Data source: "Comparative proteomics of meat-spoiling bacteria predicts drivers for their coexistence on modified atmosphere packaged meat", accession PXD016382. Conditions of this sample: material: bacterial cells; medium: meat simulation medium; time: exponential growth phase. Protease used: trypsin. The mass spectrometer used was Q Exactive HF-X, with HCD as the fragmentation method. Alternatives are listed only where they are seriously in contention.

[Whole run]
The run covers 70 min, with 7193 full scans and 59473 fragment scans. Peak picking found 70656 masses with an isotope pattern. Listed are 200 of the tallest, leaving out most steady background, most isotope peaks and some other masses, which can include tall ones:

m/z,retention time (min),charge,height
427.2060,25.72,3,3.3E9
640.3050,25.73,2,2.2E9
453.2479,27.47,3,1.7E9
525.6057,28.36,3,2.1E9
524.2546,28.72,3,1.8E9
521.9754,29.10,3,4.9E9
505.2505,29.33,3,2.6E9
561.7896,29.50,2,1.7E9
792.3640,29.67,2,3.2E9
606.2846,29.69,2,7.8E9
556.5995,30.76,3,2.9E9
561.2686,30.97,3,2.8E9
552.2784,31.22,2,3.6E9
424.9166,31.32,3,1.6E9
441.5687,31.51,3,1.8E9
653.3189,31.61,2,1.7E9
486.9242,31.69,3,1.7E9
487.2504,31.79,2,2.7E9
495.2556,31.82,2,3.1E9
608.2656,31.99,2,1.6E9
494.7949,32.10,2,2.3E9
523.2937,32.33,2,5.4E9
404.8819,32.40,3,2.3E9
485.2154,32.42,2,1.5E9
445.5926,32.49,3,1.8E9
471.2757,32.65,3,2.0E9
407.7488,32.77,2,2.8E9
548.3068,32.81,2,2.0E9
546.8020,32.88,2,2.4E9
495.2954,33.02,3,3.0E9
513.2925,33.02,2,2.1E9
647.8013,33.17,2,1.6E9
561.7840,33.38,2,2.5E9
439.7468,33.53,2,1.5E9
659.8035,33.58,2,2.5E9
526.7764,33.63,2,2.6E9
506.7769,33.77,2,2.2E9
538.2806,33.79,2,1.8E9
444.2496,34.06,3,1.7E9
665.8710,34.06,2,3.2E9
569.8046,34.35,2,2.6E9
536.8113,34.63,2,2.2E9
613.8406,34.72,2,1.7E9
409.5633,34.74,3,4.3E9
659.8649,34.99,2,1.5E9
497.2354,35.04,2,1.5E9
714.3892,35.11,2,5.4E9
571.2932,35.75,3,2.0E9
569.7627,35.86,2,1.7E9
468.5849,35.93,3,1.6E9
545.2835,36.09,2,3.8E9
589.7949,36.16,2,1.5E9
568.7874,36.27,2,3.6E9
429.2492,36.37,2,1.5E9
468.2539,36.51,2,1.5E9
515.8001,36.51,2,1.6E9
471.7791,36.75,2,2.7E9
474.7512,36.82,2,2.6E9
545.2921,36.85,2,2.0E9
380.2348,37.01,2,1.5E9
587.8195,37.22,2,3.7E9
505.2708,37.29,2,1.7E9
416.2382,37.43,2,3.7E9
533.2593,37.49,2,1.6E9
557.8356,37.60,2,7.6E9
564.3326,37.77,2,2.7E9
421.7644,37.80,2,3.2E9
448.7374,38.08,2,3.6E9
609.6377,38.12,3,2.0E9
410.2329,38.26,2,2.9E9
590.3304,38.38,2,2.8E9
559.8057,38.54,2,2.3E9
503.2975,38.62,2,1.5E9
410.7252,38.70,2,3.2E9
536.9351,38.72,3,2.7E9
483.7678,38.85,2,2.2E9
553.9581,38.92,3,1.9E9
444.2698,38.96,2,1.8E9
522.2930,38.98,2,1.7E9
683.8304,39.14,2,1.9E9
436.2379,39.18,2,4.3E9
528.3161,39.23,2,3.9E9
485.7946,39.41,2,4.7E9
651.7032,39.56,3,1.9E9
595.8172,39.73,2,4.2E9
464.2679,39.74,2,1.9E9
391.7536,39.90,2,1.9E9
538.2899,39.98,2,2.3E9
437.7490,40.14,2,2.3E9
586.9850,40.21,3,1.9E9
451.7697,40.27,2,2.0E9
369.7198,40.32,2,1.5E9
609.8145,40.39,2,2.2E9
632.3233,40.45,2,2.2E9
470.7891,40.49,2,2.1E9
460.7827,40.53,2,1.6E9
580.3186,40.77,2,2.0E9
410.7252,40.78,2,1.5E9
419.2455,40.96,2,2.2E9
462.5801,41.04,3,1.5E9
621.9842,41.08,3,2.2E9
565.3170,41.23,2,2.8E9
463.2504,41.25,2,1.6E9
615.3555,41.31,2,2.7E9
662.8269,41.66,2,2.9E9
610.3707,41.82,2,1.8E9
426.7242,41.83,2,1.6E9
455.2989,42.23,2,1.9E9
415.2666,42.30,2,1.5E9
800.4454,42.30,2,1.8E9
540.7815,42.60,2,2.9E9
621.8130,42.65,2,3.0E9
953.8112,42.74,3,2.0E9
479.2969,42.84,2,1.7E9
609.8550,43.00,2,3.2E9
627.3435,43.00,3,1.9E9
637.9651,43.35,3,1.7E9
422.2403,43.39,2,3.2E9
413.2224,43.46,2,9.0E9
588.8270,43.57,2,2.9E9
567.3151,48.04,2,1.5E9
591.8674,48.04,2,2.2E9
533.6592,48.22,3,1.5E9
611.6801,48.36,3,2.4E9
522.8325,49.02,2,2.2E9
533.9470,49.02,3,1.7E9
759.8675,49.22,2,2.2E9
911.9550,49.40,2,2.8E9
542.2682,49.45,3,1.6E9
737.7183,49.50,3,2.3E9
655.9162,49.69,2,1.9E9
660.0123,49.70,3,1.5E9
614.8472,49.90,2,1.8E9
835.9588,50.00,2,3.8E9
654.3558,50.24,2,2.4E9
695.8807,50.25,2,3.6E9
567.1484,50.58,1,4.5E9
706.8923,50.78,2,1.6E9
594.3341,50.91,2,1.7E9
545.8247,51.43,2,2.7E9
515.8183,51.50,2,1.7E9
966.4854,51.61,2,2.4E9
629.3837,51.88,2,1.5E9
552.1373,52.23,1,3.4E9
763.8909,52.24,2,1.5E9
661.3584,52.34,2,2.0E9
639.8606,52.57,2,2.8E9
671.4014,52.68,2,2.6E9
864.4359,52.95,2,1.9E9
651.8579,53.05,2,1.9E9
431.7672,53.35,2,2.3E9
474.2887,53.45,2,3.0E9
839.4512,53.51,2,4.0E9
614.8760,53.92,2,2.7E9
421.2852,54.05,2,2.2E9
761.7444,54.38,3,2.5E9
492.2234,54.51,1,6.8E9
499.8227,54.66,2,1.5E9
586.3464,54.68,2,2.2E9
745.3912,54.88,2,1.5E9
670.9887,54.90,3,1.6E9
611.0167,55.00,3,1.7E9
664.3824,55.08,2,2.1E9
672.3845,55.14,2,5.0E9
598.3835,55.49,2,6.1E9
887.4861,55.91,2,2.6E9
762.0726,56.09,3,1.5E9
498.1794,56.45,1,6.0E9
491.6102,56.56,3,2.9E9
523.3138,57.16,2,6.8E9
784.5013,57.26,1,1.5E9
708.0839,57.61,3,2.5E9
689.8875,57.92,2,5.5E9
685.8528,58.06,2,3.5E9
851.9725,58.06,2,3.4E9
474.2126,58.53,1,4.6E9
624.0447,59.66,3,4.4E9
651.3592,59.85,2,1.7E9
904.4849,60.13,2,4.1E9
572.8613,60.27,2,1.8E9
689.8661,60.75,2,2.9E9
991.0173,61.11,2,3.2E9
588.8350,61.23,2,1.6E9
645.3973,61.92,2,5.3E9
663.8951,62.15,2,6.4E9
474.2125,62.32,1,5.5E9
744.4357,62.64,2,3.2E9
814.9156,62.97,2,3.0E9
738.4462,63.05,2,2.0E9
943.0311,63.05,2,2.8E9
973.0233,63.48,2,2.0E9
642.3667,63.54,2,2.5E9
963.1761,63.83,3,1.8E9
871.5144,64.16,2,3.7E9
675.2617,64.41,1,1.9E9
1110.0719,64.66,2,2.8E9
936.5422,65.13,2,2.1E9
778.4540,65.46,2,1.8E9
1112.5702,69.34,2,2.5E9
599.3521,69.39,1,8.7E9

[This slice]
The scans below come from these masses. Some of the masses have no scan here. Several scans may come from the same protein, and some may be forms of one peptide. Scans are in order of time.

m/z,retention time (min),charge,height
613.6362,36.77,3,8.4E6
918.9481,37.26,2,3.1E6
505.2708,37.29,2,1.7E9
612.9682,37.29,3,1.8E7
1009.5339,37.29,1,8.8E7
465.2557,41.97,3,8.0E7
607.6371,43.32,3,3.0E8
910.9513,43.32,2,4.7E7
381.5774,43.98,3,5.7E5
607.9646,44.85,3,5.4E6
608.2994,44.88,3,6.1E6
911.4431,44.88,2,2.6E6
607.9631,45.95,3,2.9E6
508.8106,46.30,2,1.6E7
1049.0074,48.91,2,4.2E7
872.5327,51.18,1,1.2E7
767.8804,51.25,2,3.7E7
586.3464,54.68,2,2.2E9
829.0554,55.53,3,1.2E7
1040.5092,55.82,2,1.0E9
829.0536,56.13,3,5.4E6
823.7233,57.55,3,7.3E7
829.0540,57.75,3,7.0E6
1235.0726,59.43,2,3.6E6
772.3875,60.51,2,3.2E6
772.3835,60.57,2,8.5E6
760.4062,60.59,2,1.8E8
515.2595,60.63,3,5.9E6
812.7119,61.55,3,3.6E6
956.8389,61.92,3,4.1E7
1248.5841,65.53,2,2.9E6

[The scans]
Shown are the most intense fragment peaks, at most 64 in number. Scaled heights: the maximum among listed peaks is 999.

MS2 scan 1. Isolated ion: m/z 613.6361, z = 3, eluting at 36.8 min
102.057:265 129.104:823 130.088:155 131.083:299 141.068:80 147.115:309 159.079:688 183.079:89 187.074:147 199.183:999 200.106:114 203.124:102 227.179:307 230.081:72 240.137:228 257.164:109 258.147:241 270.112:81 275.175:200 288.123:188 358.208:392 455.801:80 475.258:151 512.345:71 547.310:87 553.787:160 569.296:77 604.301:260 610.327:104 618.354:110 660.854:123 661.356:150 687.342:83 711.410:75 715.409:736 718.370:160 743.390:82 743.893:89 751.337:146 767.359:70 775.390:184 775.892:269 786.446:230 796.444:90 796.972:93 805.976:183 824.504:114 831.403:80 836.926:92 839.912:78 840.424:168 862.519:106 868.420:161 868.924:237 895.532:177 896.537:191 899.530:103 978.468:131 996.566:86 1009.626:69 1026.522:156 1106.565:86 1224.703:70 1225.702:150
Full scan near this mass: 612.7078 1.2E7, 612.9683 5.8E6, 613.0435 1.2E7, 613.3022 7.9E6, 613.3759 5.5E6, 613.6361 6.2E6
Match: TGENDTIKNLM(+15.99)EAEQK with an M+2 precursor, probability 0.99
Marked peaks: imm E (102.06); y1-18 (129.10); y1-17 (130.09); a2 (131.08); b2-18 (141.07); y1 (147.12); b2 (159.08); y2-18 (257.16); y2-17 (258.15); b3-18 (270.11); y2 (275.18); b3 (288.12); y4 (475.26); y9^2 (553.79); y5 (604.30); y10^2 (610.33); y11^2 (660.85); y11^2 M+1 (661.36); y6-64 (687.34); y12^2 (718.37); y13-64^2 (743.39); y13-64^2 M+1 (743.89); y6 (751.34); y13^2 (775.39); y13^2 M+1 (775.89); y14-17^2 (831.40); y14^2 (839.91); y15^2 (868.42); y15^2 M+1 (868.92); y8 (978.47); y9 (1106.57)

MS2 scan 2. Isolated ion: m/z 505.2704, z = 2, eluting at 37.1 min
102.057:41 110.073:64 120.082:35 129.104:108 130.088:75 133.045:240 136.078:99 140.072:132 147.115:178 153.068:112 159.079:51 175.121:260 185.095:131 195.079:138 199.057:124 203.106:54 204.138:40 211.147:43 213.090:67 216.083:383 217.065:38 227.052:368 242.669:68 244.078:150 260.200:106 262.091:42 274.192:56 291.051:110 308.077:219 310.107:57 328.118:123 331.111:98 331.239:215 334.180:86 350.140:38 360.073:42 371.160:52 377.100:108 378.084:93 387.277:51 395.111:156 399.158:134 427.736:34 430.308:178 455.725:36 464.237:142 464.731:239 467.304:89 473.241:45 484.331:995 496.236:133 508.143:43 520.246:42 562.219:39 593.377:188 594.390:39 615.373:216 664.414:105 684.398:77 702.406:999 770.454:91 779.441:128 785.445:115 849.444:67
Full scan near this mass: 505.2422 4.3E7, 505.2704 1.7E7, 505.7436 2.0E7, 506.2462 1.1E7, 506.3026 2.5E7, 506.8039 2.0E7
Match: ETDAYVALK, probability 0.99
Marked peaks: a1 (102.06); y1-18 (129.10); y1-17 (130.09); imm Y (136.08); y1 (147.12); a2 (203.11); b2-18 (213.09); y2 (260.20); b3-18 (328.12); y3 (331.24); b4-18 (399.16); y4 (430.31); b5-18 (562.22); y5 (593.38); y6 (664.41); y7 (779.44)
Probably co-isolated: C(+57.02)M(+15.99)SMPLVR (2+, m/z 505.24): y1 (175.12); y2 (274.19); b2 (308.08); y3 (387.28); b3 (395.11); y4 (484.33); y5 (615.37); y6 (702.41); y7 (849.44)

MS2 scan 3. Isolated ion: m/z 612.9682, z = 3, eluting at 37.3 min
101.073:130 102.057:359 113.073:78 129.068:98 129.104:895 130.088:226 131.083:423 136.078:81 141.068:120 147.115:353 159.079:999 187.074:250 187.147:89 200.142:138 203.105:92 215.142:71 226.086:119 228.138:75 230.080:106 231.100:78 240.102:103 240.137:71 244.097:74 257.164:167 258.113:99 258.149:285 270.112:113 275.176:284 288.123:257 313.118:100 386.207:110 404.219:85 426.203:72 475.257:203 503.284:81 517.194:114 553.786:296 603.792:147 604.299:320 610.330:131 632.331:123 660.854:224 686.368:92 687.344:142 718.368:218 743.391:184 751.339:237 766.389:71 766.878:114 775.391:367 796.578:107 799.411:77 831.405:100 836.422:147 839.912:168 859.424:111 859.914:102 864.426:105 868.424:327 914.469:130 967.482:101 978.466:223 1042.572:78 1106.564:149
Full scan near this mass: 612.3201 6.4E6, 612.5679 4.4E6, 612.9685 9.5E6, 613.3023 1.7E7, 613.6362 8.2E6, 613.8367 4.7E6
Match: TGENDTIKNLM(+15.99)EAEQK, probability 0.99
Marked peaks: imm Q (101.07); imm E (102.06); y1-18 (129.10); y1-17 (130.09); a2 (131.08); b2-18 (141.07); y1 (147.12); b2 (159.08); int. GE (187.07); int. TI-28 (187.15); int. NL-28 (200.14); int. TI (215.14); int. EN-18 (226.09); int. NL (228.14); int. ND (230.08); int. EQ-18 (240.10); int. EN (244.10); y2-18 (257.16); int. EQ (258.11); y2-17 (258.15); b3-18 (270.11); y2 (275.18); b3 (288.12); y3-18 (386.21); y3 (404.22); y4 (475.26); b5 (517.19); y9^2 (553.79); y5 (604.30); y10^2 (610.33); y11^2 (660.85); y12-64^2 (686.37); y6-64 (687.34); y12^2 (718.37); y13-64^2 (743.39); y6 (751.34); y13-18^2 (766.39); y13-17^2 (766.88); y13^2 (775.39); y14-17^2 (831.41); y15-64^2 (836.42); y14^2 (839.91); b8 (859.42); y15-17^2 (859.91); y7 (864.43); y15^2 (868.42); y8-64 (914.47); y8 (978.47); y9-64 (1042.57); y9 (1106.56)

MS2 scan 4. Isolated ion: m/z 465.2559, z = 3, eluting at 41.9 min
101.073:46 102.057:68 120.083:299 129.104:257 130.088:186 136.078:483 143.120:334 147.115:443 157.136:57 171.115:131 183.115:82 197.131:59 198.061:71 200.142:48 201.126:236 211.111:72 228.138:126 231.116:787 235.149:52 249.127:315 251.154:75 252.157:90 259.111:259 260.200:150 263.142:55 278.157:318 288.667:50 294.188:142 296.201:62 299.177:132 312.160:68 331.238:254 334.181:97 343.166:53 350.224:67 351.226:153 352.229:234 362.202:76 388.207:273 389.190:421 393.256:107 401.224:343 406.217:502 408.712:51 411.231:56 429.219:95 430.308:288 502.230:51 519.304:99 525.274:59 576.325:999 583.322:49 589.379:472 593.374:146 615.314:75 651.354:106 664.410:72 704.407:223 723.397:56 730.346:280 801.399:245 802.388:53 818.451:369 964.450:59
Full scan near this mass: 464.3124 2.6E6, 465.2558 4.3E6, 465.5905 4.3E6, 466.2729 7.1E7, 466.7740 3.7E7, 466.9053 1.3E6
Against scan 2, this peptide measures about 384.22 Da heavier. Recurring here: scan 2's y1, y2, y3, y4, y5 and y6.
Match: DLRETDAYVALK, probability 0.99
Marked peaks: imm E (102.06); y1-18 (129.10); y1-17 (130.09); imm Y (136.08); y1 (147.12); a2 (201.13); b2-18 (211.11); b4-17^2 (249.13); y2 (260.20); y3 (331.24); int. AYV (334.18); y4 (430.31); int. RETD (502.23); y10^2 (583.32); y5 (593.37); b5 (615.31); y6 (664.41); b6 (730.35); b8 (964.45)

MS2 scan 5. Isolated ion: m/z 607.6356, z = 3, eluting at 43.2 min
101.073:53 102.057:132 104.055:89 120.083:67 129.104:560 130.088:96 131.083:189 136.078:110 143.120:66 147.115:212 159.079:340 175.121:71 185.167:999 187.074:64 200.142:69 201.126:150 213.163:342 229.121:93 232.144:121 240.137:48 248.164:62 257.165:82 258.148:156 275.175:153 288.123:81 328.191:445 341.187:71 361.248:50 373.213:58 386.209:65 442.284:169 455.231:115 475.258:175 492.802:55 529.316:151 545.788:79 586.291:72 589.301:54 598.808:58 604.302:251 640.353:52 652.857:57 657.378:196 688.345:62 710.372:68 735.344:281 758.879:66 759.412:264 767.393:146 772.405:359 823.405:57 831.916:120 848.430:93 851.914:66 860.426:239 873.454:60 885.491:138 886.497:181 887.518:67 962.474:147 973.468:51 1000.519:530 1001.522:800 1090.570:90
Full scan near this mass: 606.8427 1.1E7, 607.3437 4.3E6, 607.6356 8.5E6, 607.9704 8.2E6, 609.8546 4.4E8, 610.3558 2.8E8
Relative to scan 3, the neutral mass is about 16.00 Da lighter. Recurring here: that scan's b2, b3, y1, y2, y4 and y5. Moved by the same mass, divided by the ion's charge: that scan's y6 to 735.34, y7 to 848.43, y8 to 962.47, y9 to 1090.57, y9^2 to 545.79.
Match: TGENDTIKNLMEAEQK, probability 0.99
Marked peaks: imm Q (101.07); imm E (102.06); imm M (104.06); y1-18 (129.10); y1-17 (130.09); a2 (131.08); y1 (147.12); b2 (159.08); y2-18 (257.17); y2-17 (258.15); y2 (275.18); b3 (288.12); y3-18 (386.21); y4 (475.26); y9^2 (545.79); y5-18 (586.29); y5 (604.30); y11^2 (652.86); y12^2 (710.37); y6 (735.34); y13-17^2 (758.88); y13^2 (767.39); y14-17^2 (823.41); y14^2 (831.92); y7 (848.43); y15-17^2 (851.91); y15^2 (860.43); y8 (962.47); b9 (973.47); y9 (1090.57)
Probably co-isolated: VIDIDQSPIGR (2+, m/z 606.84): y1 (175.12); b2 (213.16); y2 (232.14); b3 (328.19); y4 (442.28); y5 (529.32); y6 (657.38); y7 (772.41); y8 (885.49); y9 (1000.52)

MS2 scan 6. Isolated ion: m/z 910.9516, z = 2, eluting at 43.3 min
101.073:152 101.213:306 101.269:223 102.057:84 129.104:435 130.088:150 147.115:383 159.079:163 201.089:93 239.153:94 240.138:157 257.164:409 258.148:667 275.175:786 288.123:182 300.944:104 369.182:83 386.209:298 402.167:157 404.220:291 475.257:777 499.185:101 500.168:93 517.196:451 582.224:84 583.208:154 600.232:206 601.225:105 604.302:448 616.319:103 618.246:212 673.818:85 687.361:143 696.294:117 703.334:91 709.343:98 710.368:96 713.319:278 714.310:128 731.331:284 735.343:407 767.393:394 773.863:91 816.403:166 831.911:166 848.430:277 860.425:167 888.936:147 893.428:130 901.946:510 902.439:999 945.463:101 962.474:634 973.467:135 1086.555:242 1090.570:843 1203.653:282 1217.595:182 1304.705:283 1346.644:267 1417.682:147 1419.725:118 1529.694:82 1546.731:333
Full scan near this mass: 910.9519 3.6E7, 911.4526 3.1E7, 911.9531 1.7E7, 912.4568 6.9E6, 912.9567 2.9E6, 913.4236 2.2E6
The same neutral mass as scan 5, at another charge and at about the same time. Shared peaks include that scan's y6, y7, y8, y9, y12^2, y13^2, y14^2 and y15^2.
Match: TGENDTIKNLMEAEQK, probability 0.99
Marked peaks: imm Q (101.07); imm E (102.06); y1-18 (129.10); y1-17 (130.09); y1 (147.12); b2 (159.08); int. EA (201.09); y2-18 (257.16); y2-17 (258.15); y2 (275.18); b3 (288.12); y3-18 (386.21); b4 (402.17); y3 (404.22); y4 (475.26); b5-18 (499.19); b5-17 (500.17); b5 (517.20); b6-18 (600.23); y5 (604.30); b6 (618.25); a7 (703.33); b13^2 (709.34); y12^2 (710.37); b7-18 (713.32); b7-17 (714.31); b7 (731.33); y6 (735.34); y13^2 (767.39); b14^2 (773.86); y14^2 (831.91); y7 (848.43); y15^2 (860.43); p-18^2 (901.95); p-17^2 (902.44); y8 (962.47); b9 (973.47); b10 (1086.56); y9 (1090.57); y10 (1203.65); b11 (1217.60); y11 (1304.71); b12 (1346.64); b13 (1417.68); y12 (1419.73); b14-17 (1529.69); b14 (1546.73)

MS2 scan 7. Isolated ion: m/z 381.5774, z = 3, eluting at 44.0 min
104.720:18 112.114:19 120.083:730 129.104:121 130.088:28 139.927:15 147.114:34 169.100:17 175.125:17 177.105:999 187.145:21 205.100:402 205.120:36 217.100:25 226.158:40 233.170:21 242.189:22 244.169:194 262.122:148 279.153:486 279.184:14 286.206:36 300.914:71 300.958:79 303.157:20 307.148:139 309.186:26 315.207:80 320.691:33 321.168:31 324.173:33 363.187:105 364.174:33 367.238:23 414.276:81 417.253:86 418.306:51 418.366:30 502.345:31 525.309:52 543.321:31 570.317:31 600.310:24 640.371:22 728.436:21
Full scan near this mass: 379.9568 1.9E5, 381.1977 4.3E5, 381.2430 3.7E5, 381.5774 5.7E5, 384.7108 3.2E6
Match: unassigned

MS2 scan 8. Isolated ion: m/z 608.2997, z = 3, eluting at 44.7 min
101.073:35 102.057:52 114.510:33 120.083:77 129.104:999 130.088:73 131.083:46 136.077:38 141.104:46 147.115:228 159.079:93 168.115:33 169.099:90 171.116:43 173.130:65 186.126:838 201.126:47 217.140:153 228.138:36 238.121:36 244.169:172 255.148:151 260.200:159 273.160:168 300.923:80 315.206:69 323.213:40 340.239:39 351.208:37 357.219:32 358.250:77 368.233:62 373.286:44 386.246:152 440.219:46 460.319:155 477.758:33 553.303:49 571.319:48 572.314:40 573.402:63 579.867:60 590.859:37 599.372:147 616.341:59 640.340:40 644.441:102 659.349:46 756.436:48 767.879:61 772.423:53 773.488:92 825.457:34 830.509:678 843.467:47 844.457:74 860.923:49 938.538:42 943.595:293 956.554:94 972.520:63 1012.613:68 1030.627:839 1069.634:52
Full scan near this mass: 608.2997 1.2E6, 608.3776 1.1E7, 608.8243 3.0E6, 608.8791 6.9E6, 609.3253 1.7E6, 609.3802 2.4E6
Match: none found

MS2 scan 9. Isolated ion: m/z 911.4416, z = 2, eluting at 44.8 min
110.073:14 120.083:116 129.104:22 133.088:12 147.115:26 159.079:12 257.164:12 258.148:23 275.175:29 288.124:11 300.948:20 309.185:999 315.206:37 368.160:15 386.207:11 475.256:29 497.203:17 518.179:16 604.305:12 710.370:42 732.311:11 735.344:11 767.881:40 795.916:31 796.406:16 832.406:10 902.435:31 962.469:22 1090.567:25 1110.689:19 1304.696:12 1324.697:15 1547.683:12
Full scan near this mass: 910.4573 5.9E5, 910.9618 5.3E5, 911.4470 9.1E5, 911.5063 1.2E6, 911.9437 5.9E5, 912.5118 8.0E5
Compared with scan 6, the neutral mass is about 0.98 Da heavier. Shared peaks include scan 6's y2, y4, y5, y6, y8, y9, y11 and y12^2. Moved by the same mass, divided by the ion's charge: scan 6's b5 to 518.18, b7 to 732.31, b14 to 1547.68, y13^2 to 767.88, y14^2 to 832.41.
Match: TGEN(+0.98)DTIKNLMEAEQK, probability 0.99
Marked peaks: y1-18 (129.10); y1 (147.12); b2 (159.08); y2-18 (257.16); y2-17 (258.15); y2 (275.18); b3 (288.12); y3-18 (386.21); y4 (475.26); b5 (518.18); y5 (604.31); y12^2 (710.37); b7 (732.31); y6 (735.34); y13^2 (767.88); y14^2 (832.41); p-18^2 (902.44); y8 (962.47); y9 (1090.57); y11 (1304.70); b14 (1547.68)

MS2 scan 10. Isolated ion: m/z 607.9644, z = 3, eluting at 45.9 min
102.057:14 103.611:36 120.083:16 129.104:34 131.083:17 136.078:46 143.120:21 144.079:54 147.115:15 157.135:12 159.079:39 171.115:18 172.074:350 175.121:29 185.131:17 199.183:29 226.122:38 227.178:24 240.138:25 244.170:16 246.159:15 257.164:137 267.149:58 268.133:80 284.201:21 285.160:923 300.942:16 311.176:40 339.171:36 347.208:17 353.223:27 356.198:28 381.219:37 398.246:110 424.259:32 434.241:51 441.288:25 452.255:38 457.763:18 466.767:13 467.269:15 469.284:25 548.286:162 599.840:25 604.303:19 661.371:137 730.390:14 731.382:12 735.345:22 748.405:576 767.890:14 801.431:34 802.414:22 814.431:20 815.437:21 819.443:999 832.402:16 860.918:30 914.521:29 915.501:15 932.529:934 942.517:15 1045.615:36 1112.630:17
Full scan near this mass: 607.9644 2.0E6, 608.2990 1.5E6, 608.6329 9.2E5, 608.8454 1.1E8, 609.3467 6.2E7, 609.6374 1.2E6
Match: TGEN(+0.98)DTIKNLMEAEQK, probability 0.40; alternatively TGENDTIKN(+0.98)LMEAEQK, probability 0.40
Marked peaks (top candidate): imm E (102.06); y1-18 (129.10); a2 (131.08); y1 (147.12); b2 (159.08); y2-18 (257.16); y5 (604.30); y6 (735.35); y13^2 (767.89); y14^2 (832.40); y15^2 (860.92)

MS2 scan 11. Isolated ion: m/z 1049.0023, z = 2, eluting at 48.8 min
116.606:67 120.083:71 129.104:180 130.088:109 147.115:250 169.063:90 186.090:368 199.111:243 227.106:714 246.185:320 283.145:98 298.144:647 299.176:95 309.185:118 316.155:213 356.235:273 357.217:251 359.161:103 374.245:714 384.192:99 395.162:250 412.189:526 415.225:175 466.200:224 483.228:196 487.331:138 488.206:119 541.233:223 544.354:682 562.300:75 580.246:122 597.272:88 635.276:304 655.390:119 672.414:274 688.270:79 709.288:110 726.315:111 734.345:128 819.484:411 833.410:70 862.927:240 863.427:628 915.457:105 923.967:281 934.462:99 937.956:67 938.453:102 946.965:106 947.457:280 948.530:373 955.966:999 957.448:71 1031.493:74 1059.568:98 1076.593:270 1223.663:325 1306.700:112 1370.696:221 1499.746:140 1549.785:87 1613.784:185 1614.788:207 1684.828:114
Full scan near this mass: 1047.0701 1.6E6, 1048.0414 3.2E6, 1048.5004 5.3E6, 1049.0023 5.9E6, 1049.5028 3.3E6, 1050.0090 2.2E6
Match: ANPEANEM(+15.99)FQEFQGIQVK with an M+1 precursor, probability 0.99
Marked peaks: imm F (120.08); y1-18 (129.10); y1-17 (130.09); y1 (147.12); b2-17 (169.06); b2 (186.09); int. PE-28 (199.11); int. PE (227.11); y2 (246.19); b3 (283.15); int. PEA (298.14); int. QGI (299.18); y3-18 (356.24); y3-17 (357.22); y3 (374.25); a4 (384.19); b4-17 (395.16); b4 (412.19); b5-17 (466.20); b5 (483.23); y4 (487.33); int. PEANE (541.23); y5 (544.35); b6-17 (580.25); b6 (597.27); y6-17 (655.39); y6 (672.41); int. PEANEM(+15.99) (688.27); b7-17 (709.29); b7 (726.32); y7 (819.48); y16-64^2 (923.97); y16-18^2 (946.97); y16-17^2 (947.46); y8 (948.53); y16^2 (955.97); y9-17 (1059.57); y9 (1076.59); y10 (1223.66); y11-64 (1306.70); y11 (1370.70); y12 (1499.75); y13-64 (1549.79); y13 (1613.78); y13 M+1 (1614.79); y14 (1684.83)

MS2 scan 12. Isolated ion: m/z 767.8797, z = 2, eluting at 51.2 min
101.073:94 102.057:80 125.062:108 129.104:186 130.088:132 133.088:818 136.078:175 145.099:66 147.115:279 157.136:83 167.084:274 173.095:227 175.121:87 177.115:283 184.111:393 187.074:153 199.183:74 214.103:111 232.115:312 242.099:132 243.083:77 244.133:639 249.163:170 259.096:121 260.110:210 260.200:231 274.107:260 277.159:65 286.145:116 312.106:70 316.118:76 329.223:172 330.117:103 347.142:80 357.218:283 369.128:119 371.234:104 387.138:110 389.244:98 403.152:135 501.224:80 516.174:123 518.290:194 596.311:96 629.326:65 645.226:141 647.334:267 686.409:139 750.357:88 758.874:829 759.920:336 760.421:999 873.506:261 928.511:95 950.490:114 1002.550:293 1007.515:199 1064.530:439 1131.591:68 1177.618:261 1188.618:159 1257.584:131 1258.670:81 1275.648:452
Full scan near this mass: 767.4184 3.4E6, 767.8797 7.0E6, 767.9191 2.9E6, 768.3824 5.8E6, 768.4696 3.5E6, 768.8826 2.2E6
Match: QMSGEEILEEEIK, probability 0.99
Marked peaks: a1 (101.07); imm E (102.06); y1-18 (129.10); y1-17 (130.09); y1 (147.12); int. GE (187.07); a2 (232.12); b2-18 (242.10); b2-17 (243.08); int. EE (259.10); b2 (260.11); y2 (260.20); int. SGE (274.11); int. GEE (316.12); b3-17 (330.12); b3 (347.14); y3-18 (371.23); b4-17 (387.14); y3 (389.24); int. SGEE (403.15); int. LEEE (501.22); y4 (518.29); y5-18 (629.33); b6-17 (645.23); y5 (647.33); p-18^2 (758.87); y6 (760.42); y7 (873.51); y8 (1002.55); y9 (1131.59); y10 (1188.62); y11 (1275.65)
Probably co-isolated: TAAILGGPWAAQSYK (2+, m/z 767.42): b2 (173.10); b3 (244.13); b4 (357.22); y5 (596.31); y8 (950.49); y9 (1007.52); y10 (1064.53); y11 (1177.62)

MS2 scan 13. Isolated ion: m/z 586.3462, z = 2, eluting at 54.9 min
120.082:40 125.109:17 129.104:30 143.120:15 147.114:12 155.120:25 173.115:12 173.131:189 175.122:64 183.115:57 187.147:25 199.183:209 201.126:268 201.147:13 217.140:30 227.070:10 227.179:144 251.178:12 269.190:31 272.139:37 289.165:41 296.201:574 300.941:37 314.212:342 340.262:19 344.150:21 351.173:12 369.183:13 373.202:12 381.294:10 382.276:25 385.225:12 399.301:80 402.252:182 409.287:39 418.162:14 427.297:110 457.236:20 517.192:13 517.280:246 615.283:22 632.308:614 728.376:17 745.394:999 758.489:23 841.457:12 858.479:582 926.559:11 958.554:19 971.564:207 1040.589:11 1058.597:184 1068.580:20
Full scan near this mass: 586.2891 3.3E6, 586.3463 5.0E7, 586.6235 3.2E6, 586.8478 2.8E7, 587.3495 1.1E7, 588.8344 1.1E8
Match: LSLLIDDINR, probability 0.99
Marked peaks: a2 (173.13); y1 (175.12); b2-18 (183.12); int. LL-28 (199.18); b2 (201.13); int. LL (227.18); y2-17 (272.14); y2 (289.17); b3-18 (296.20); b3 (314.21); int. LLI (340.26); int. IDD (344.15); y6^2 (373.20); y3-17 (385.23); a4 (399.30); y3 (402.25); b4-18 (409.29); b4 (427.30); int. LIDD (457.24); y4 (517.28); y5-17 (615.28); y5 (632.31); y6 (745.39); y7-17 (841.46); y7 (858.48); y8 (971.56); y9-18 (1040.59); y9 (1058.60)

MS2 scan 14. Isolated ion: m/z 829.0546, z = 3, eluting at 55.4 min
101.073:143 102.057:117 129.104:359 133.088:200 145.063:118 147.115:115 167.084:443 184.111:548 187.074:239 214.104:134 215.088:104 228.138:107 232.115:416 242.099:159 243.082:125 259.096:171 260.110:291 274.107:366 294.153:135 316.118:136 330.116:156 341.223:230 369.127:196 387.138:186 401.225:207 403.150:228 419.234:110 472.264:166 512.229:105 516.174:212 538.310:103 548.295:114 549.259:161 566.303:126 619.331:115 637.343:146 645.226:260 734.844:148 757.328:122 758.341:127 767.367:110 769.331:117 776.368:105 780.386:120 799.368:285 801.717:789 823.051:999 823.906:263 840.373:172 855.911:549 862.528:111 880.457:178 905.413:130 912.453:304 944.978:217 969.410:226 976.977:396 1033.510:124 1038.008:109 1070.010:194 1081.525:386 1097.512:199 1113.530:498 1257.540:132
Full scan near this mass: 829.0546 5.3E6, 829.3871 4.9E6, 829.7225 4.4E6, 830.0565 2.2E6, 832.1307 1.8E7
Match: QMSGEEILEEEIKEAQEM(+15.99)AM(+15.99)K, probability 0.99
Marked peaks: a1 (101.07); imm E (102.06); y1-18 (129.10); int. SG (145.06); y1 (147.12); int. GE (187.07); a2 (232.12); b2-18 (242.10); b2-17 (243.08); int. EE (259.10); b2 (260.11); int. SGE (274.11); y2 (294.15); int. GEE (316.12); b3-17 (330.12); b4-17 (387.14); int. SGEE (403.15); y4 (512.23); y9^2 (549.26); b6-17 (645.23); y12^2 (734.84); b7-18 (757.33); y13-64^2 (767.37); y6 (769.33); y7-64 (776.37); y13^2 (799.37); p-18^3 (823.05); y14-64^2 (823.91); y7 (840.37); y14^2 (855.91); y15-64^2 (880.46); y8-64 (905.41); y15^2 (912.45); y16-64^2 (944.98); y8 (969.41); y16^2 (976.98); y9-64 (1033.51); y18-64^2 (1038.01); y18^2 (1070.01); y19-64^2 (1081.53); y9 (1097.51); y19^2 (1113.53); b11-18 (1257.54)

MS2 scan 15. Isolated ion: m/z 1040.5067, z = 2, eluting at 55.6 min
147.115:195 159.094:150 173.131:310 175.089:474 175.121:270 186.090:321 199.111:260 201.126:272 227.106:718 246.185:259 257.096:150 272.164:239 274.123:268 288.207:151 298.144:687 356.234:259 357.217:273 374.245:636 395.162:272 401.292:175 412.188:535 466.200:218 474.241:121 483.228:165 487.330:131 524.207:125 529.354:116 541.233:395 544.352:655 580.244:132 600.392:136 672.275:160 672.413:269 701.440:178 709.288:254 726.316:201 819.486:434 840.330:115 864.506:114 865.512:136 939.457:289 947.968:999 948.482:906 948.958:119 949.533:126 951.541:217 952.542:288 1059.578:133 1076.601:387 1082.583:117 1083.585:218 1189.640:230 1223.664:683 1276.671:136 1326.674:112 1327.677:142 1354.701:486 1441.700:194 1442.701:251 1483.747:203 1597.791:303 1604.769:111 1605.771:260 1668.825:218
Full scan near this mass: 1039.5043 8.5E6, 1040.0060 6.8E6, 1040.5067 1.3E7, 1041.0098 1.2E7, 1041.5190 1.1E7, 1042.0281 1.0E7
Match: ANPEANEMFQEFQGIQVK, probability 0.99
Marked peaks: y1 (147.12); b2 (186.09); int. PE-28 (199.11); int. PE (227.11); y2 (246.19); int. PEA (298.14); y3-18 (356.23); y3-17 (357.22); y3 (374.25); b4-17 (395.16); b4 (412.19); b5-17 (466.20); b5 (483.23); y4 (487.33); int. PEANE (541.23); y5 (544.35); b6-17 (580.24); int. PEANEM (672.28); y6 (672.41); b7-17 (709.29); b7 (726.32); y7 (819.49); b8-17 (840.33); y16-17^2 (939.46); y16^2 (947.97); y10 (1223.66); y11 (1354.70); y12 (1483.75); y13 (1597.79); y14 (1668.83)
Probably co-isolated: TVAWYDNEM(+15.99)SYTAQLIR (2+, m/z 1039.00): y1 (175.12); b2 (201.13); b3 (272.16); y2 (288.21); y3 (401.29); y4 (529.35); y5 (600.39); y6 (701.44); y7 (864.51); y8 (951.54)

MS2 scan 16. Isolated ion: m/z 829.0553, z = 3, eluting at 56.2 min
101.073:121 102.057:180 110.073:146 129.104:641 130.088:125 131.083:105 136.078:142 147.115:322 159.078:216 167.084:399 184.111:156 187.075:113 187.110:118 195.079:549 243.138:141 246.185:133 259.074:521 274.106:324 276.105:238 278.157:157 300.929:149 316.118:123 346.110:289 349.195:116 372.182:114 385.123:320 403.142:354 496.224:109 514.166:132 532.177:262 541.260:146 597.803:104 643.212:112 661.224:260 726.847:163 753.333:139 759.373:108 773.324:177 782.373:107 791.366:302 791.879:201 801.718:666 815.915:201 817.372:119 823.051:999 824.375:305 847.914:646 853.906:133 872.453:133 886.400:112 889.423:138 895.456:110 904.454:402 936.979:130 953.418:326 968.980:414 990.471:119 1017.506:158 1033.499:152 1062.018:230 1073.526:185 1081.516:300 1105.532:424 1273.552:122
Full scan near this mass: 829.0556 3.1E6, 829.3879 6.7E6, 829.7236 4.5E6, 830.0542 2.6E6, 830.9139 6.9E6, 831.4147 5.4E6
Match: QM(+15.99)SGEEILEEEIKEAQEM(+15.99)AMK, probability 0.99
Marked peaks: a1 (101.07); imm E (102.06); y1-18 (129.10); y1-17 (130.09); y1 (147.12); int. GE-28 (159.08); int. GE (187.08); int. EI (243.14); b2-17 (259.07); int. SGE (274.11); b2 (276.11); y2 (278.16); int. GEE (316.12); b3-17 (346.11); y3 (349.20); int. EEI (372.18); b5-17 (532.18); y9^2 (541.26); y10^2 (597.80); b6-17 (661.22); y12^2 (726.85); y6 (753.33); y13-64^2 (759.37); b7-18 (773.32); y13-18^2 (782.37); y13^2 (791.37); y14-64^2 (815.92); p-18^3 (823.05); y7 (824.38); y14^2 (847.91); y15-64^2 (872.45); b8-18 (886.40); y8-64 (889.42); y15-18^2 (895.46); y15^2 (904.45); y16-64^2 (936.98); y8 (953.42); y16^2 (968.98); y17^2 (1033.50); y18^2 (1062.02); y19-64^2 (1073.53); y9 (1081.52); y19^2 (1105.53); b11-18 (1273.55)

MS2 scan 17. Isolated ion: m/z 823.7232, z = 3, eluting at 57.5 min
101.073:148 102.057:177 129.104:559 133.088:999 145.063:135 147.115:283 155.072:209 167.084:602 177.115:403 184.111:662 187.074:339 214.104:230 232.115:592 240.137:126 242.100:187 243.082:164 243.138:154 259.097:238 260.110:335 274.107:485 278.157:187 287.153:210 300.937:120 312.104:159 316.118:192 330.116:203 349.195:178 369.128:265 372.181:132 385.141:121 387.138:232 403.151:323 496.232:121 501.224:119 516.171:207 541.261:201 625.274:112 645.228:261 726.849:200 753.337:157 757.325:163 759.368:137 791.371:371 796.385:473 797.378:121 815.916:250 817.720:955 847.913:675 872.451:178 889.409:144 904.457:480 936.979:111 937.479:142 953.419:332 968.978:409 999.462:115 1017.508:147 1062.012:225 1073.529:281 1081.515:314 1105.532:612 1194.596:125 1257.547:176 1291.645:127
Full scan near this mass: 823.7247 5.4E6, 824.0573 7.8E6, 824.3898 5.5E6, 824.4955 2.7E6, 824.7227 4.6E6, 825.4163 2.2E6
Against scan 14, this peptide measures about 15.99 Da lighter. Recurring here: scan 14's b2 and y1. Shifted by that mass: that scan's y2 to 278.16, y4 to 496.23, y6 to 753.34, y8 to 953.42, y9 to 1081.52.
Match: QMSGEEILEEEIKEAQEM(+15.99)AMK, probability 0.99
Marked peaks: a1 (101.07); imm E (102.06); y1-18 (129.10); int. SG (145.06); y1 (147.12); int. GE (187.07); a2 (232.12); b2-18 (242.10); b2-17 (243.08); int. EI (243.14); int. EE (259.10); b2 (260.11); int. SGE (274.11); y2 (278.16); int. GEE (316.12); b3-17 (330.12); y3 (349.20); int. EEI (372.18); b4-17 (387.14); int. SGEE (403.15); y4 (496.23); int. LEEE (501.22); y9^2 (541.26); y5 (625.27); b6-17 (645.23); y12^2 (726.85); y6 (753.34); b7-18 (757.33); y13-64^2 (759.37); y13^2 (791.37); y14-64^2 (815.92); p-18^3 (817.72); y14^2 (847.91); y15-64^2 (872.45); y15^2 (904.46); y16-64^2 (936.98); y16-64^2 M+1 (937.48); y8 (953.42); y16^2 (968.98); b9-18 (999.46); y18^2 (1062.01); y19-64^2 (1073.53); y9 (1081.52); y19^2 (1105.53); y10 (1194.60); b11-18 (1257.55)

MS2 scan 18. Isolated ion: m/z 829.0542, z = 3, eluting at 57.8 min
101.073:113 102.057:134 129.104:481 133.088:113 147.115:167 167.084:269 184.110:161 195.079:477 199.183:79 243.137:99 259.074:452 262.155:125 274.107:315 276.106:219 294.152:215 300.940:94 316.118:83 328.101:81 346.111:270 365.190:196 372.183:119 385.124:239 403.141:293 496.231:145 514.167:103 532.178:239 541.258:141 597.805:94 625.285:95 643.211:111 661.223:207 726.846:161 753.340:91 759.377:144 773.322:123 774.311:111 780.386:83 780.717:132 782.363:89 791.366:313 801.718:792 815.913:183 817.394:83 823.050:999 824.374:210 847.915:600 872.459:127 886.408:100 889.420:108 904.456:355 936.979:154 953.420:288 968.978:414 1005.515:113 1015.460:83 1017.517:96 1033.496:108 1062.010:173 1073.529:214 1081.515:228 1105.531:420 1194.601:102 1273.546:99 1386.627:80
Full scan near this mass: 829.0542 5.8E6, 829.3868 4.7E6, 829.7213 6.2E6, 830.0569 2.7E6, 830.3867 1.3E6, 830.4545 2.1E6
Same precursor as scan 16, but 2 min later. A modification may sit on another residue here, which would move the fragments between the two sites. Recurring here: that scan's y12^2, y13^2, y14^2, y15^2, y16^2, y17^2, y18^2 and y19^2.
Match: QM(+15.99)SGEEILEEEIKEAQEMAM(+15.99)K, probability 0.99
Marked peaks: a1 (101.07); imm E (102.06); y1-18 (129.10); y1 (147.12); int. EI (243.14); int. SGE (274.11); b2 (276.11); y2 (294.15); int. GEE (316.12); b3-17 (346.11); y3 (365.19); int. EEI (372.18); y4 (496.23); b5-17 (532.18); y9^2 (541.26); y10^2 (597.81); b6-17 (661.22); y12^2 (726.85); y6 (753.34); y13-64^2 (759.38); b7-18 (773.32); b7-17 (774.31); y13-18^2 (782.36); y13^2 (791.37); y14-64^2 (815.91); p-18^3 (823.05); y7 (824.37); y14^2 (847.92); y15-64^2 (872.46); b8-18 (886.41); y8-64 (889.42); y15^2 (904.46); y16-64^2 (936.98); y8 (953.42); y16^2 (968.98); b9-18 (1015.46); y9-64 (1017.52); y17^2 (1033.50); y18^2 (1062.01); y19-64^2 (1073.53); y9 (1081.52); y19^2 (1105.53); y10 (1194.60); b11-18 (1273.55); b12-18 (1386.63)

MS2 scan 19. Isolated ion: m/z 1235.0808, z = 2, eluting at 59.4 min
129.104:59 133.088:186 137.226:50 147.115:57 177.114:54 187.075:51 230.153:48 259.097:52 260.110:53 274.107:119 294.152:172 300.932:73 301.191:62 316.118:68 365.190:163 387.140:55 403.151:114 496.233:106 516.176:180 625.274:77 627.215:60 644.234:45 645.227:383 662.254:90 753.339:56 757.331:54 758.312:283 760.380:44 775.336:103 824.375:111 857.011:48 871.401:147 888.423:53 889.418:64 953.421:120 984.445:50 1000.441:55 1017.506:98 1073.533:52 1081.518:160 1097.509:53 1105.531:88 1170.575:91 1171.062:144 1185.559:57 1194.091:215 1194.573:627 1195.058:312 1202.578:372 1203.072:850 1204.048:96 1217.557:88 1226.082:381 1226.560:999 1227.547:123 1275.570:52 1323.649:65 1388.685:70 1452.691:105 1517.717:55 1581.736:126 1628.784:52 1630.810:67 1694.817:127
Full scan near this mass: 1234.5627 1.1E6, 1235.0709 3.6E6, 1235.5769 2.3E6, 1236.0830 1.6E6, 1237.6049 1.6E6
The same neutral mass as scan 17, in a different charge state, but 2 min later. A modification may sit on another residue here, which would move the fragments between the two sites. Shared peaks include that scan's b2, y1, y4, y5, y6, y8, y9 and y19^2.
Match: QMSGEEILEEEIKEAQEMAM(+15.99)K, probability 0.99
Marked peaks: y1-18 (129.10); y1 (147.12); int. GE (187.08); y2-64 (230.15); int. EE (259.10); b2 (260.11); int. SGE (274.11); y2 (294.15); y3-64 (301.19); int. GEE (316.12); y3 (365.19); b4-17 (387.14); int. SGEE (403.15); y4 (496.23); y5 (625.27); b6-17 (645.23); b6 (662.25); y6 (753.34); b7-18 (757.33); b7-17 (758.31); y7-64 (760.38); b7 (775.34); y7 (824.38); b8-17 (871.40); b8 (888.42); y8-64 (889.42); y8 (953.42); b9-17 (1000.44); y19-64^2 (1073.53); y9 (1081.52); y19^2 (1105.53); p-18^2 (1226.08); p-17^2 (1226.56); b11 (1275.57); y11 (1323.65); y12-64 (1388.69); y12 (1452.69); y13 (1581.74); y14 (1694.82)

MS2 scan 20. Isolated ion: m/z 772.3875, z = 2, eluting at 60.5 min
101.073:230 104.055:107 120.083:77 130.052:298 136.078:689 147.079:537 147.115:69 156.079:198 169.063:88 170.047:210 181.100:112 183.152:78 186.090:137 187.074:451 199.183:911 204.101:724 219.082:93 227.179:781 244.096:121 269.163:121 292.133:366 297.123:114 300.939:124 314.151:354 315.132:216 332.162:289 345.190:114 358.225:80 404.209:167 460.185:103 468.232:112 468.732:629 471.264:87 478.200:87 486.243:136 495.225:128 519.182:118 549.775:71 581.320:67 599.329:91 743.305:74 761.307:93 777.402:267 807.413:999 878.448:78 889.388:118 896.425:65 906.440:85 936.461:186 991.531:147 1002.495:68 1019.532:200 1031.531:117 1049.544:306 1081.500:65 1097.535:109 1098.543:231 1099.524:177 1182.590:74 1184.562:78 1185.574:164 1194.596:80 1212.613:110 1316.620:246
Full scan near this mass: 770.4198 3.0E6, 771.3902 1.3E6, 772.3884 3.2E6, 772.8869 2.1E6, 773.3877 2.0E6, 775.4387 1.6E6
Match: IIMSPIQELYQGQ, carrying an aluminium ion in place of three protons (+23.958 Da) at an undetermined site, probability 0.90
Marked peaks: imm Q (101.07); imm M (104.06); y1-17 (130.05); imm Y (136.08); y1 (147.08); y2-18 (186.09); y2-17 (187.07); a2 (199.18); y2 (204.10); int. MS (219.08); b2 (227.18); int. YQ (292.13); y3-18 (314.15); y3-17 (315.13); y3 (332.16); b3 (358.23); y4-17 (478.20); y4 (495.23); y6-18 (743.31); y6 (761.31); y7 (889.39); b8 (936.46); b9-18 (1031.53); b9 (1049.54); y9-18 (1081.50); y9 (1099.52); b10-18 (1194.60); b10 (1212.61)

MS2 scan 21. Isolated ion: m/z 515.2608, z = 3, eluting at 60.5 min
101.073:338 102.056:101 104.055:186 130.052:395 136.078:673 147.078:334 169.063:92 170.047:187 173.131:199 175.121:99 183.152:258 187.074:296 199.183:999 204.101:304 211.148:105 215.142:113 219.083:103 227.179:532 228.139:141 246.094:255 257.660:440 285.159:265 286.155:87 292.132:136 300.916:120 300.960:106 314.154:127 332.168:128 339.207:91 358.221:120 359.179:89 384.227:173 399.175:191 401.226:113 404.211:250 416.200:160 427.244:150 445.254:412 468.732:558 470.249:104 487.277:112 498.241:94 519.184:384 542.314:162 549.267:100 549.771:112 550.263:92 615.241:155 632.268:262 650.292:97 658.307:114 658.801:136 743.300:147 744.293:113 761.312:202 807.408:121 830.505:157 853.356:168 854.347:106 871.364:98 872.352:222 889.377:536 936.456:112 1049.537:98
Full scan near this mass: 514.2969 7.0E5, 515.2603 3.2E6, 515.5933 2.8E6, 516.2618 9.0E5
Same neutral mass as scan 20, at another charge and at about the same time. Shared peaks include that scan's b2, b3, b8, b9, y1, y2, y6 and y7.
Match: IIMSPIQELYQGQ and an aluminium ion in place of three protons (+23.958 Da), position not fixed by the fragments, probability 0.90
Marked peaks: imm Q (101.07); imm M (104.06); y1-17 (130.05); imm Y (136.08); y1 (147.08); int. PI-28 (183.15); y2-17 (187.07); a2 (199.18); y2 (204.10); int. PI (211.15); int. MS (219.08); b2 (227.18); int. YQ (292.13); int. IMS (332.17); int. PIQ (339.21); b3 (358.22); b4-18 (427.24); b4 (445.25); b5 (542.31); y6-18 (743.30); y6-17 (744.29); y6 (761.31); y7-18 (871.36); y7-17 (872.35); y7 (889.38); b8 (936.46); b9 (1049.54)

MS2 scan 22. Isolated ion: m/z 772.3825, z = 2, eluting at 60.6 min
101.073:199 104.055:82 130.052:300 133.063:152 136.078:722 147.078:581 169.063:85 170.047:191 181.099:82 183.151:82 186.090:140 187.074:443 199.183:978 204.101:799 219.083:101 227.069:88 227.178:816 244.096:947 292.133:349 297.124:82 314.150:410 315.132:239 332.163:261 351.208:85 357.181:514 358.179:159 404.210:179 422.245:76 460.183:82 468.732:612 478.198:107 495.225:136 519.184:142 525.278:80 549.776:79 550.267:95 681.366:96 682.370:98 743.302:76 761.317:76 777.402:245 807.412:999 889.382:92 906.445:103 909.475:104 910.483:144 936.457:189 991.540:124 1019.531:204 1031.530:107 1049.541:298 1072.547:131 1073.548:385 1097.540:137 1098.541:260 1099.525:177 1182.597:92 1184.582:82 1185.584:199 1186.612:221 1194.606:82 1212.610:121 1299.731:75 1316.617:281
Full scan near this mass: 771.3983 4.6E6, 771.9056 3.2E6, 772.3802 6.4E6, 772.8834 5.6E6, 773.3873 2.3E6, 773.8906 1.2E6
The same precursor as scan 20 and at about the same time. Shared peaks include that scan's b10, y1, y2, y3, y4, y6, y7 and y9.
Match: IIMSPIQELYQGQ with an aluminium ion in place of three protons (+23.958 Da) (unlocalised), probability 0.90
Marked peaks: imm Q (101.07); imm M (104.06); y1-17 (130.05); imm Y (136.08); y1 (147.08); y2-18 (186.09); y2-17 (187.07); a2 (199.18); y2 (204.10); int. MS (219.08); b2 (227.18); int. YQ (292.13); y3-18 (314.15); y3-17 (315.13); y3 (332.16); y4-17 (478.20); y4 (495.23); y6-18 (743.30); y6 (761.32); y7 (889.38); b8 (936.46); b9-18 (1031.53); b9 (1049.54); y9 (1099.53); b10-18 (1194.61); b10 (1212.61)

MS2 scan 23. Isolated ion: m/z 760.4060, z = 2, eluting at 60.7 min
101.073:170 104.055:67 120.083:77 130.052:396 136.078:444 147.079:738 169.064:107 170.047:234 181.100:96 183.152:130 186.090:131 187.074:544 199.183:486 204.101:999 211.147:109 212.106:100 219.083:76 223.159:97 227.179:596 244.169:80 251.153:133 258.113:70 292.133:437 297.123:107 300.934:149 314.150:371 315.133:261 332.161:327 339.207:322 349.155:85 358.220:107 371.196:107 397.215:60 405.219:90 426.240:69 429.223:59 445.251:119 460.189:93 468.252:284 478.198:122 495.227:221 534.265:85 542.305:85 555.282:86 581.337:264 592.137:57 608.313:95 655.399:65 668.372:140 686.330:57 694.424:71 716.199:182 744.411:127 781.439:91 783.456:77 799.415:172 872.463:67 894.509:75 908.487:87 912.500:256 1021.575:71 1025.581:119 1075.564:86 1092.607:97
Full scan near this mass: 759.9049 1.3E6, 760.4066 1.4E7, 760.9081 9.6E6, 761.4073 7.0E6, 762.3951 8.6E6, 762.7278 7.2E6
Relative to scan 22, the neutral mass is about 23.95 Da lighter. Recurring here: scan 22's b2, y1, y2, y3 and y4. Shifted by that mass: scan 22's b8 to 912.50, b9 to 1025.58, y9 to 1075.56.
Match: IIMSPIQELYQGQ, probability 0.99
Marked peaks: imm Q (101.07); imm M (104.06); y1-17 (130.05); imm Y (136.08); y1 (147.08); int. PI-28 (183.15); y2-18 (186.09); y2-17 (187.07); a2 (199.18); y2 (204.10); int. PI (211.15); int. MS (219.08); b2 (227.18); int. QE (258.11); int. YQ (292.13); y3-18 (314.15); y3-17 (315.13); y3 (332.16); int. PIQ (339.21); int. YQG (349.16); b3 (358.22); int. IQE (371.20); int. LYQ (405.22); int. SPIQ (426.24); int. IMSP (429.22); b4 (445.25); int. PIQE (468.25); y4-17 (478.20); y4 (495.23); int. QELY (534.27); b5 (542.31); int. PIQEL (581.34); y5 (608.31); b6 (655.40); b7 (783.46); b8 (912.50); b9 (1025.58); y9 (1075.56)

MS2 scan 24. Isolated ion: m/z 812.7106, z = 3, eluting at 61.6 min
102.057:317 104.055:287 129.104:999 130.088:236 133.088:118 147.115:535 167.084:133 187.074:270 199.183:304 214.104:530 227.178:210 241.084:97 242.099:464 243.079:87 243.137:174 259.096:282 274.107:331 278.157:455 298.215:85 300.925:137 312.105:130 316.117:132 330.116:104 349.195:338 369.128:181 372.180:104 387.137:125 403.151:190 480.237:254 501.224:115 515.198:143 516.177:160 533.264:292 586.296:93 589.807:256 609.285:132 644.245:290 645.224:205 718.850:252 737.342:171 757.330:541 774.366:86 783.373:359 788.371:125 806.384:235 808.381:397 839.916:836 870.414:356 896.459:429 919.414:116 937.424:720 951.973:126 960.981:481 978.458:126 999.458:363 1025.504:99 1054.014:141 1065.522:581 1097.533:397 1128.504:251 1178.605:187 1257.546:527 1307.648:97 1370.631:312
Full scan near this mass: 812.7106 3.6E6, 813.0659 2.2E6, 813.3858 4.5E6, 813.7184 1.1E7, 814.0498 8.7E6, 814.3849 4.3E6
Compared with scan 17, the neutral mass is about 33.04 Da lighter. The peaks in common include that scan's y1, y2 and y3.
Match: (-17.03)-QMSGEEILEEEIKEAQEMAMK, probability 0.90
Marked peaks: imm E (102.06); imm M (104.06); y1-18 (129.10); y1-17 (130.09); y1 (147.12); int. GE (187.07); int. IL-28 (199.18); int. IL (227.18); int. EE-18 (241.08); int. EI (243.14); int. EE (259.10); int. SGE (274.11); y2 (278.16); b3-18 (312.11); int. GEE (316.12); b3 (330.12); y3 (349.20); b4-18 (369.13); int. EEI (372.18); b4 (387.14); int. SGEE (403.15); y4 (480.24); int. LEEE (501.22); b5 (516.18); y9^2 (533.26); y10^2 (589.81); y5 (609.29); b6 (645.22); y12^2 (718.85); y6 (737.34); y13-18^2 (774.37); y13^2 (783.37); y7 (808.38); y14^2 (839.92); y15^2 (896.46); y8-18 (919.41); y8 (937.42); y16-18^2 (951.97); y16^2 (960.98); y17^2 (1025.50); y18^2 (1054.01); y9 (1065.52); y19^2 (1097.53); y10 (1178.61); y11 (1307.65)

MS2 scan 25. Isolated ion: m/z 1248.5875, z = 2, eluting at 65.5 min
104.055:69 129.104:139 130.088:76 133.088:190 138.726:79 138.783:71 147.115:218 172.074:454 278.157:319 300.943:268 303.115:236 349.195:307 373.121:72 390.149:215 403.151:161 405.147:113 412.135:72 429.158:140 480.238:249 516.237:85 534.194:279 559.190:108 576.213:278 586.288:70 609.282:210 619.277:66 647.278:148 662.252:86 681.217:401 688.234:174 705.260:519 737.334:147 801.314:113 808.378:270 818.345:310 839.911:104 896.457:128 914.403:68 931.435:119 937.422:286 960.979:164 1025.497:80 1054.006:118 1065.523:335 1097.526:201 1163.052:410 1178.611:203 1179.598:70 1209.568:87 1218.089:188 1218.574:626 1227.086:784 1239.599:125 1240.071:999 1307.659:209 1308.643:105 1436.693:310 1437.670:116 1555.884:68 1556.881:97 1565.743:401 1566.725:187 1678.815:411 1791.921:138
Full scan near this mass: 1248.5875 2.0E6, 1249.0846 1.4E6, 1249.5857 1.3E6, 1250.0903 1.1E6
Compared with scan 16, this peptide measures about 11.02 Da heavier. The peaks in common include that scan's y1, y2 and y3.
Match: (+43.01)-QMSGEEILEEEIKEAQEMAMK, probability 0.90
Marked peaks: imm M (104.06); y1-18 (129.10); y1-17 (130.09); y1 (147.12); b1 (172.07); y2 (278.16); b2 (303.12); y3 (349.20); b3-17 (373.12); b3 (390.15); int. SGEE (403.15); int. MSGE (405.15); b4-18 (429.16); y4 (480.24); b5-17 (559.19); b5 (576.21); y5 (609.28); b6-17 (688.23); b6 (705.26); y6 (737.33); b7-17 (801.31); y7 (808.38); b7 (818.35); y14^2 (839.91); y15^2 (896.46); b8-17 (914.40); b8 (931.44); y8 (937.42); y16^2 (960.98); y17^2 (1025.50); y18^2 (1054.01); y9 (1065.52); y19^2 (1097.53); y20^2 (1163.05); y10 (1178.61); p-18^2 (1239.60); p-17^2 (1240.07); y11 (1307.66); y12 (1436.69); y13 (1565.74); y14 (1678.82); y15 (1791.92)

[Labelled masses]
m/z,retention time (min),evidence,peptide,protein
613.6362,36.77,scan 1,TGENDTIKNLM(+15.99)EAEQK with an M+2 precursor,a variant or close relative of UPF0342 protein MX635_07290 (A0AAW8R8U0)
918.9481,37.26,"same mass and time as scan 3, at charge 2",TGENDTIKNLM(+15.99)EAEQK,a variant or close relative of UPF0342 protein MX635_07290 (A0AAW8R8U0)
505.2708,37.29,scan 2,ETDAYVALK,UPF0342 protein MX635_07290 (A0AAW8R8U0)
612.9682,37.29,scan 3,TGENDTIKNLM(+15.99)EAEQK,a variant or close relative of UPF0342 protein MX635_07290 (A0AAW8R8U0)
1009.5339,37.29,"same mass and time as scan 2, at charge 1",ETDAYVALK,UPF0342 protein MX635_07290 (A0AAW8R8U0)
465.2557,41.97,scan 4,DLRETDAYVALK,UPF0342 protein MX635_07290 (A0AAW8R8U0)
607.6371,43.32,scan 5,TGENDTIKNLMEAEQK,a variant or close relative of UPF0342 protein MX635_07290 (A0AAW8R8U0)
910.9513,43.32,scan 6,TGENDTIKNLMEAEQK,a variant or close relative of UPF0342 protein MX635_07290 (A0AAW8R8U0)
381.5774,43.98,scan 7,no label,-
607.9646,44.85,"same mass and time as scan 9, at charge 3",TGEN(+0.98)DTIKNLMEAEQK,a variant or close relative of UPF0342 protein MX635_07290 (A0AAW8R8U0)
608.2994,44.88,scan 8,no label,-
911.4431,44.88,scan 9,TGEN(+0.98)DTIKNLMEAEQK,a variant or close relative of UPF0342 protein MX635_07290 (A0AAW8R8U0)
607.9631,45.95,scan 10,TGEN(+0.98)DTIKNLMEAEQK (site uncertain),a variant or close relative of UPF0342 protein MX635_07290 (A0AAW8R8U0)
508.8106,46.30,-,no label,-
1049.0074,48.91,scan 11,ANPEANEM(+15.99)FQEFQGIQVK with an M+1 precursor,UPF0342 protein MX635_07290 (A0AAW8R8U0)
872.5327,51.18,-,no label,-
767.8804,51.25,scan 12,QMSGEEILEEEIK,UPF0342 protein MX635_07290 (A0AAW8R8U0)
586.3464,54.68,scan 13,LSLLIDDINR,UPF0342 protein MX635_07290 (A0AAW8R8U0)
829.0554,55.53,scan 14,QMSGEEILEEEIKEAQEM(+15.99)AM(+15.99)K,UPF0342 protein MX635_07290 (A0AAW8R8U0)
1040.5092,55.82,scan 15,ANPEANEMFQEFQGIQVK,UPF0342 protein MX635_07290 (A0AAW8R8U0)
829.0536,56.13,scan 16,QM(+15.99)SGEEILEEEIKEAQEM(+15.99)AMK,UPF0342 protein MX635_07290 (A0AAW8R8U0)
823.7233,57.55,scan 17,QMSGEEILEEEIKEAQEM(+15.99)AMK,UPF0342 protein MX635_07290 (A0AAW8R8U0)
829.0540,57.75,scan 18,QM(+15.99)SGEEILEEEIKEAQEMAM(+15.99)K,UPF0342 protein MX635_07290 (A0AAW8R8U0)
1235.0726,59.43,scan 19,QMSGEEILEEEIKEAQEMAM(+15.99)K,UPF0342 protein MX635_07290 (A0AAW8R8U0)
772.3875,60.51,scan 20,IIMSPIQELYQGQ with an aluminium ion in place of three protons (+23.958 Da); the site is not settled,UPF0342 protein MX635_07290 (A0AAW8R8U0)
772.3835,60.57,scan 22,IIMSPIQELYQGQ with an aluminium ion in place of three protons (+23.958 Da); the site is not settled,UPF0342 protein MX635_07290 (A0AAW8R8U0)
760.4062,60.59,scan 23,IIMSPIQELYQGQ,UPF0342 protein MX635_07290 (A0AAW8R8U0)
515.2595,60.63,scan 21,"IIMSPIQELYQGQ, carrying an aluminium ion in place of three protons (+23.958 Da) at an undetermined site",UPF0342 protein MX635_07290 (A0AAW8R8U0)
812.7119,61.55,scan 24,(-17.03)-QMSGEEILEEEIKEAQEMAMK,UPF0342 protein MX635_07290 (A0AAW8R8U0)
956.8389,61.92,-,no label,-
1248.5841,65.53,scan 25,(+43.01)-QMSGEEILEEEIKEAQEMAMK,UPF0342 protein MX635_07290 (A0AAW8R8U0)

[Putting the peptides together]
- Scans 1, 2, 3, 4, 5, 6, 9, 10, 11, 12, 13, 14, 15, 16, 17, 18, 19, 20, 21, 22, 23, 24 and 25: 8 peptides of UPF0342 protein MX635_07290 (MX635_07290, A0AAW8R8U0) or of its close relatives.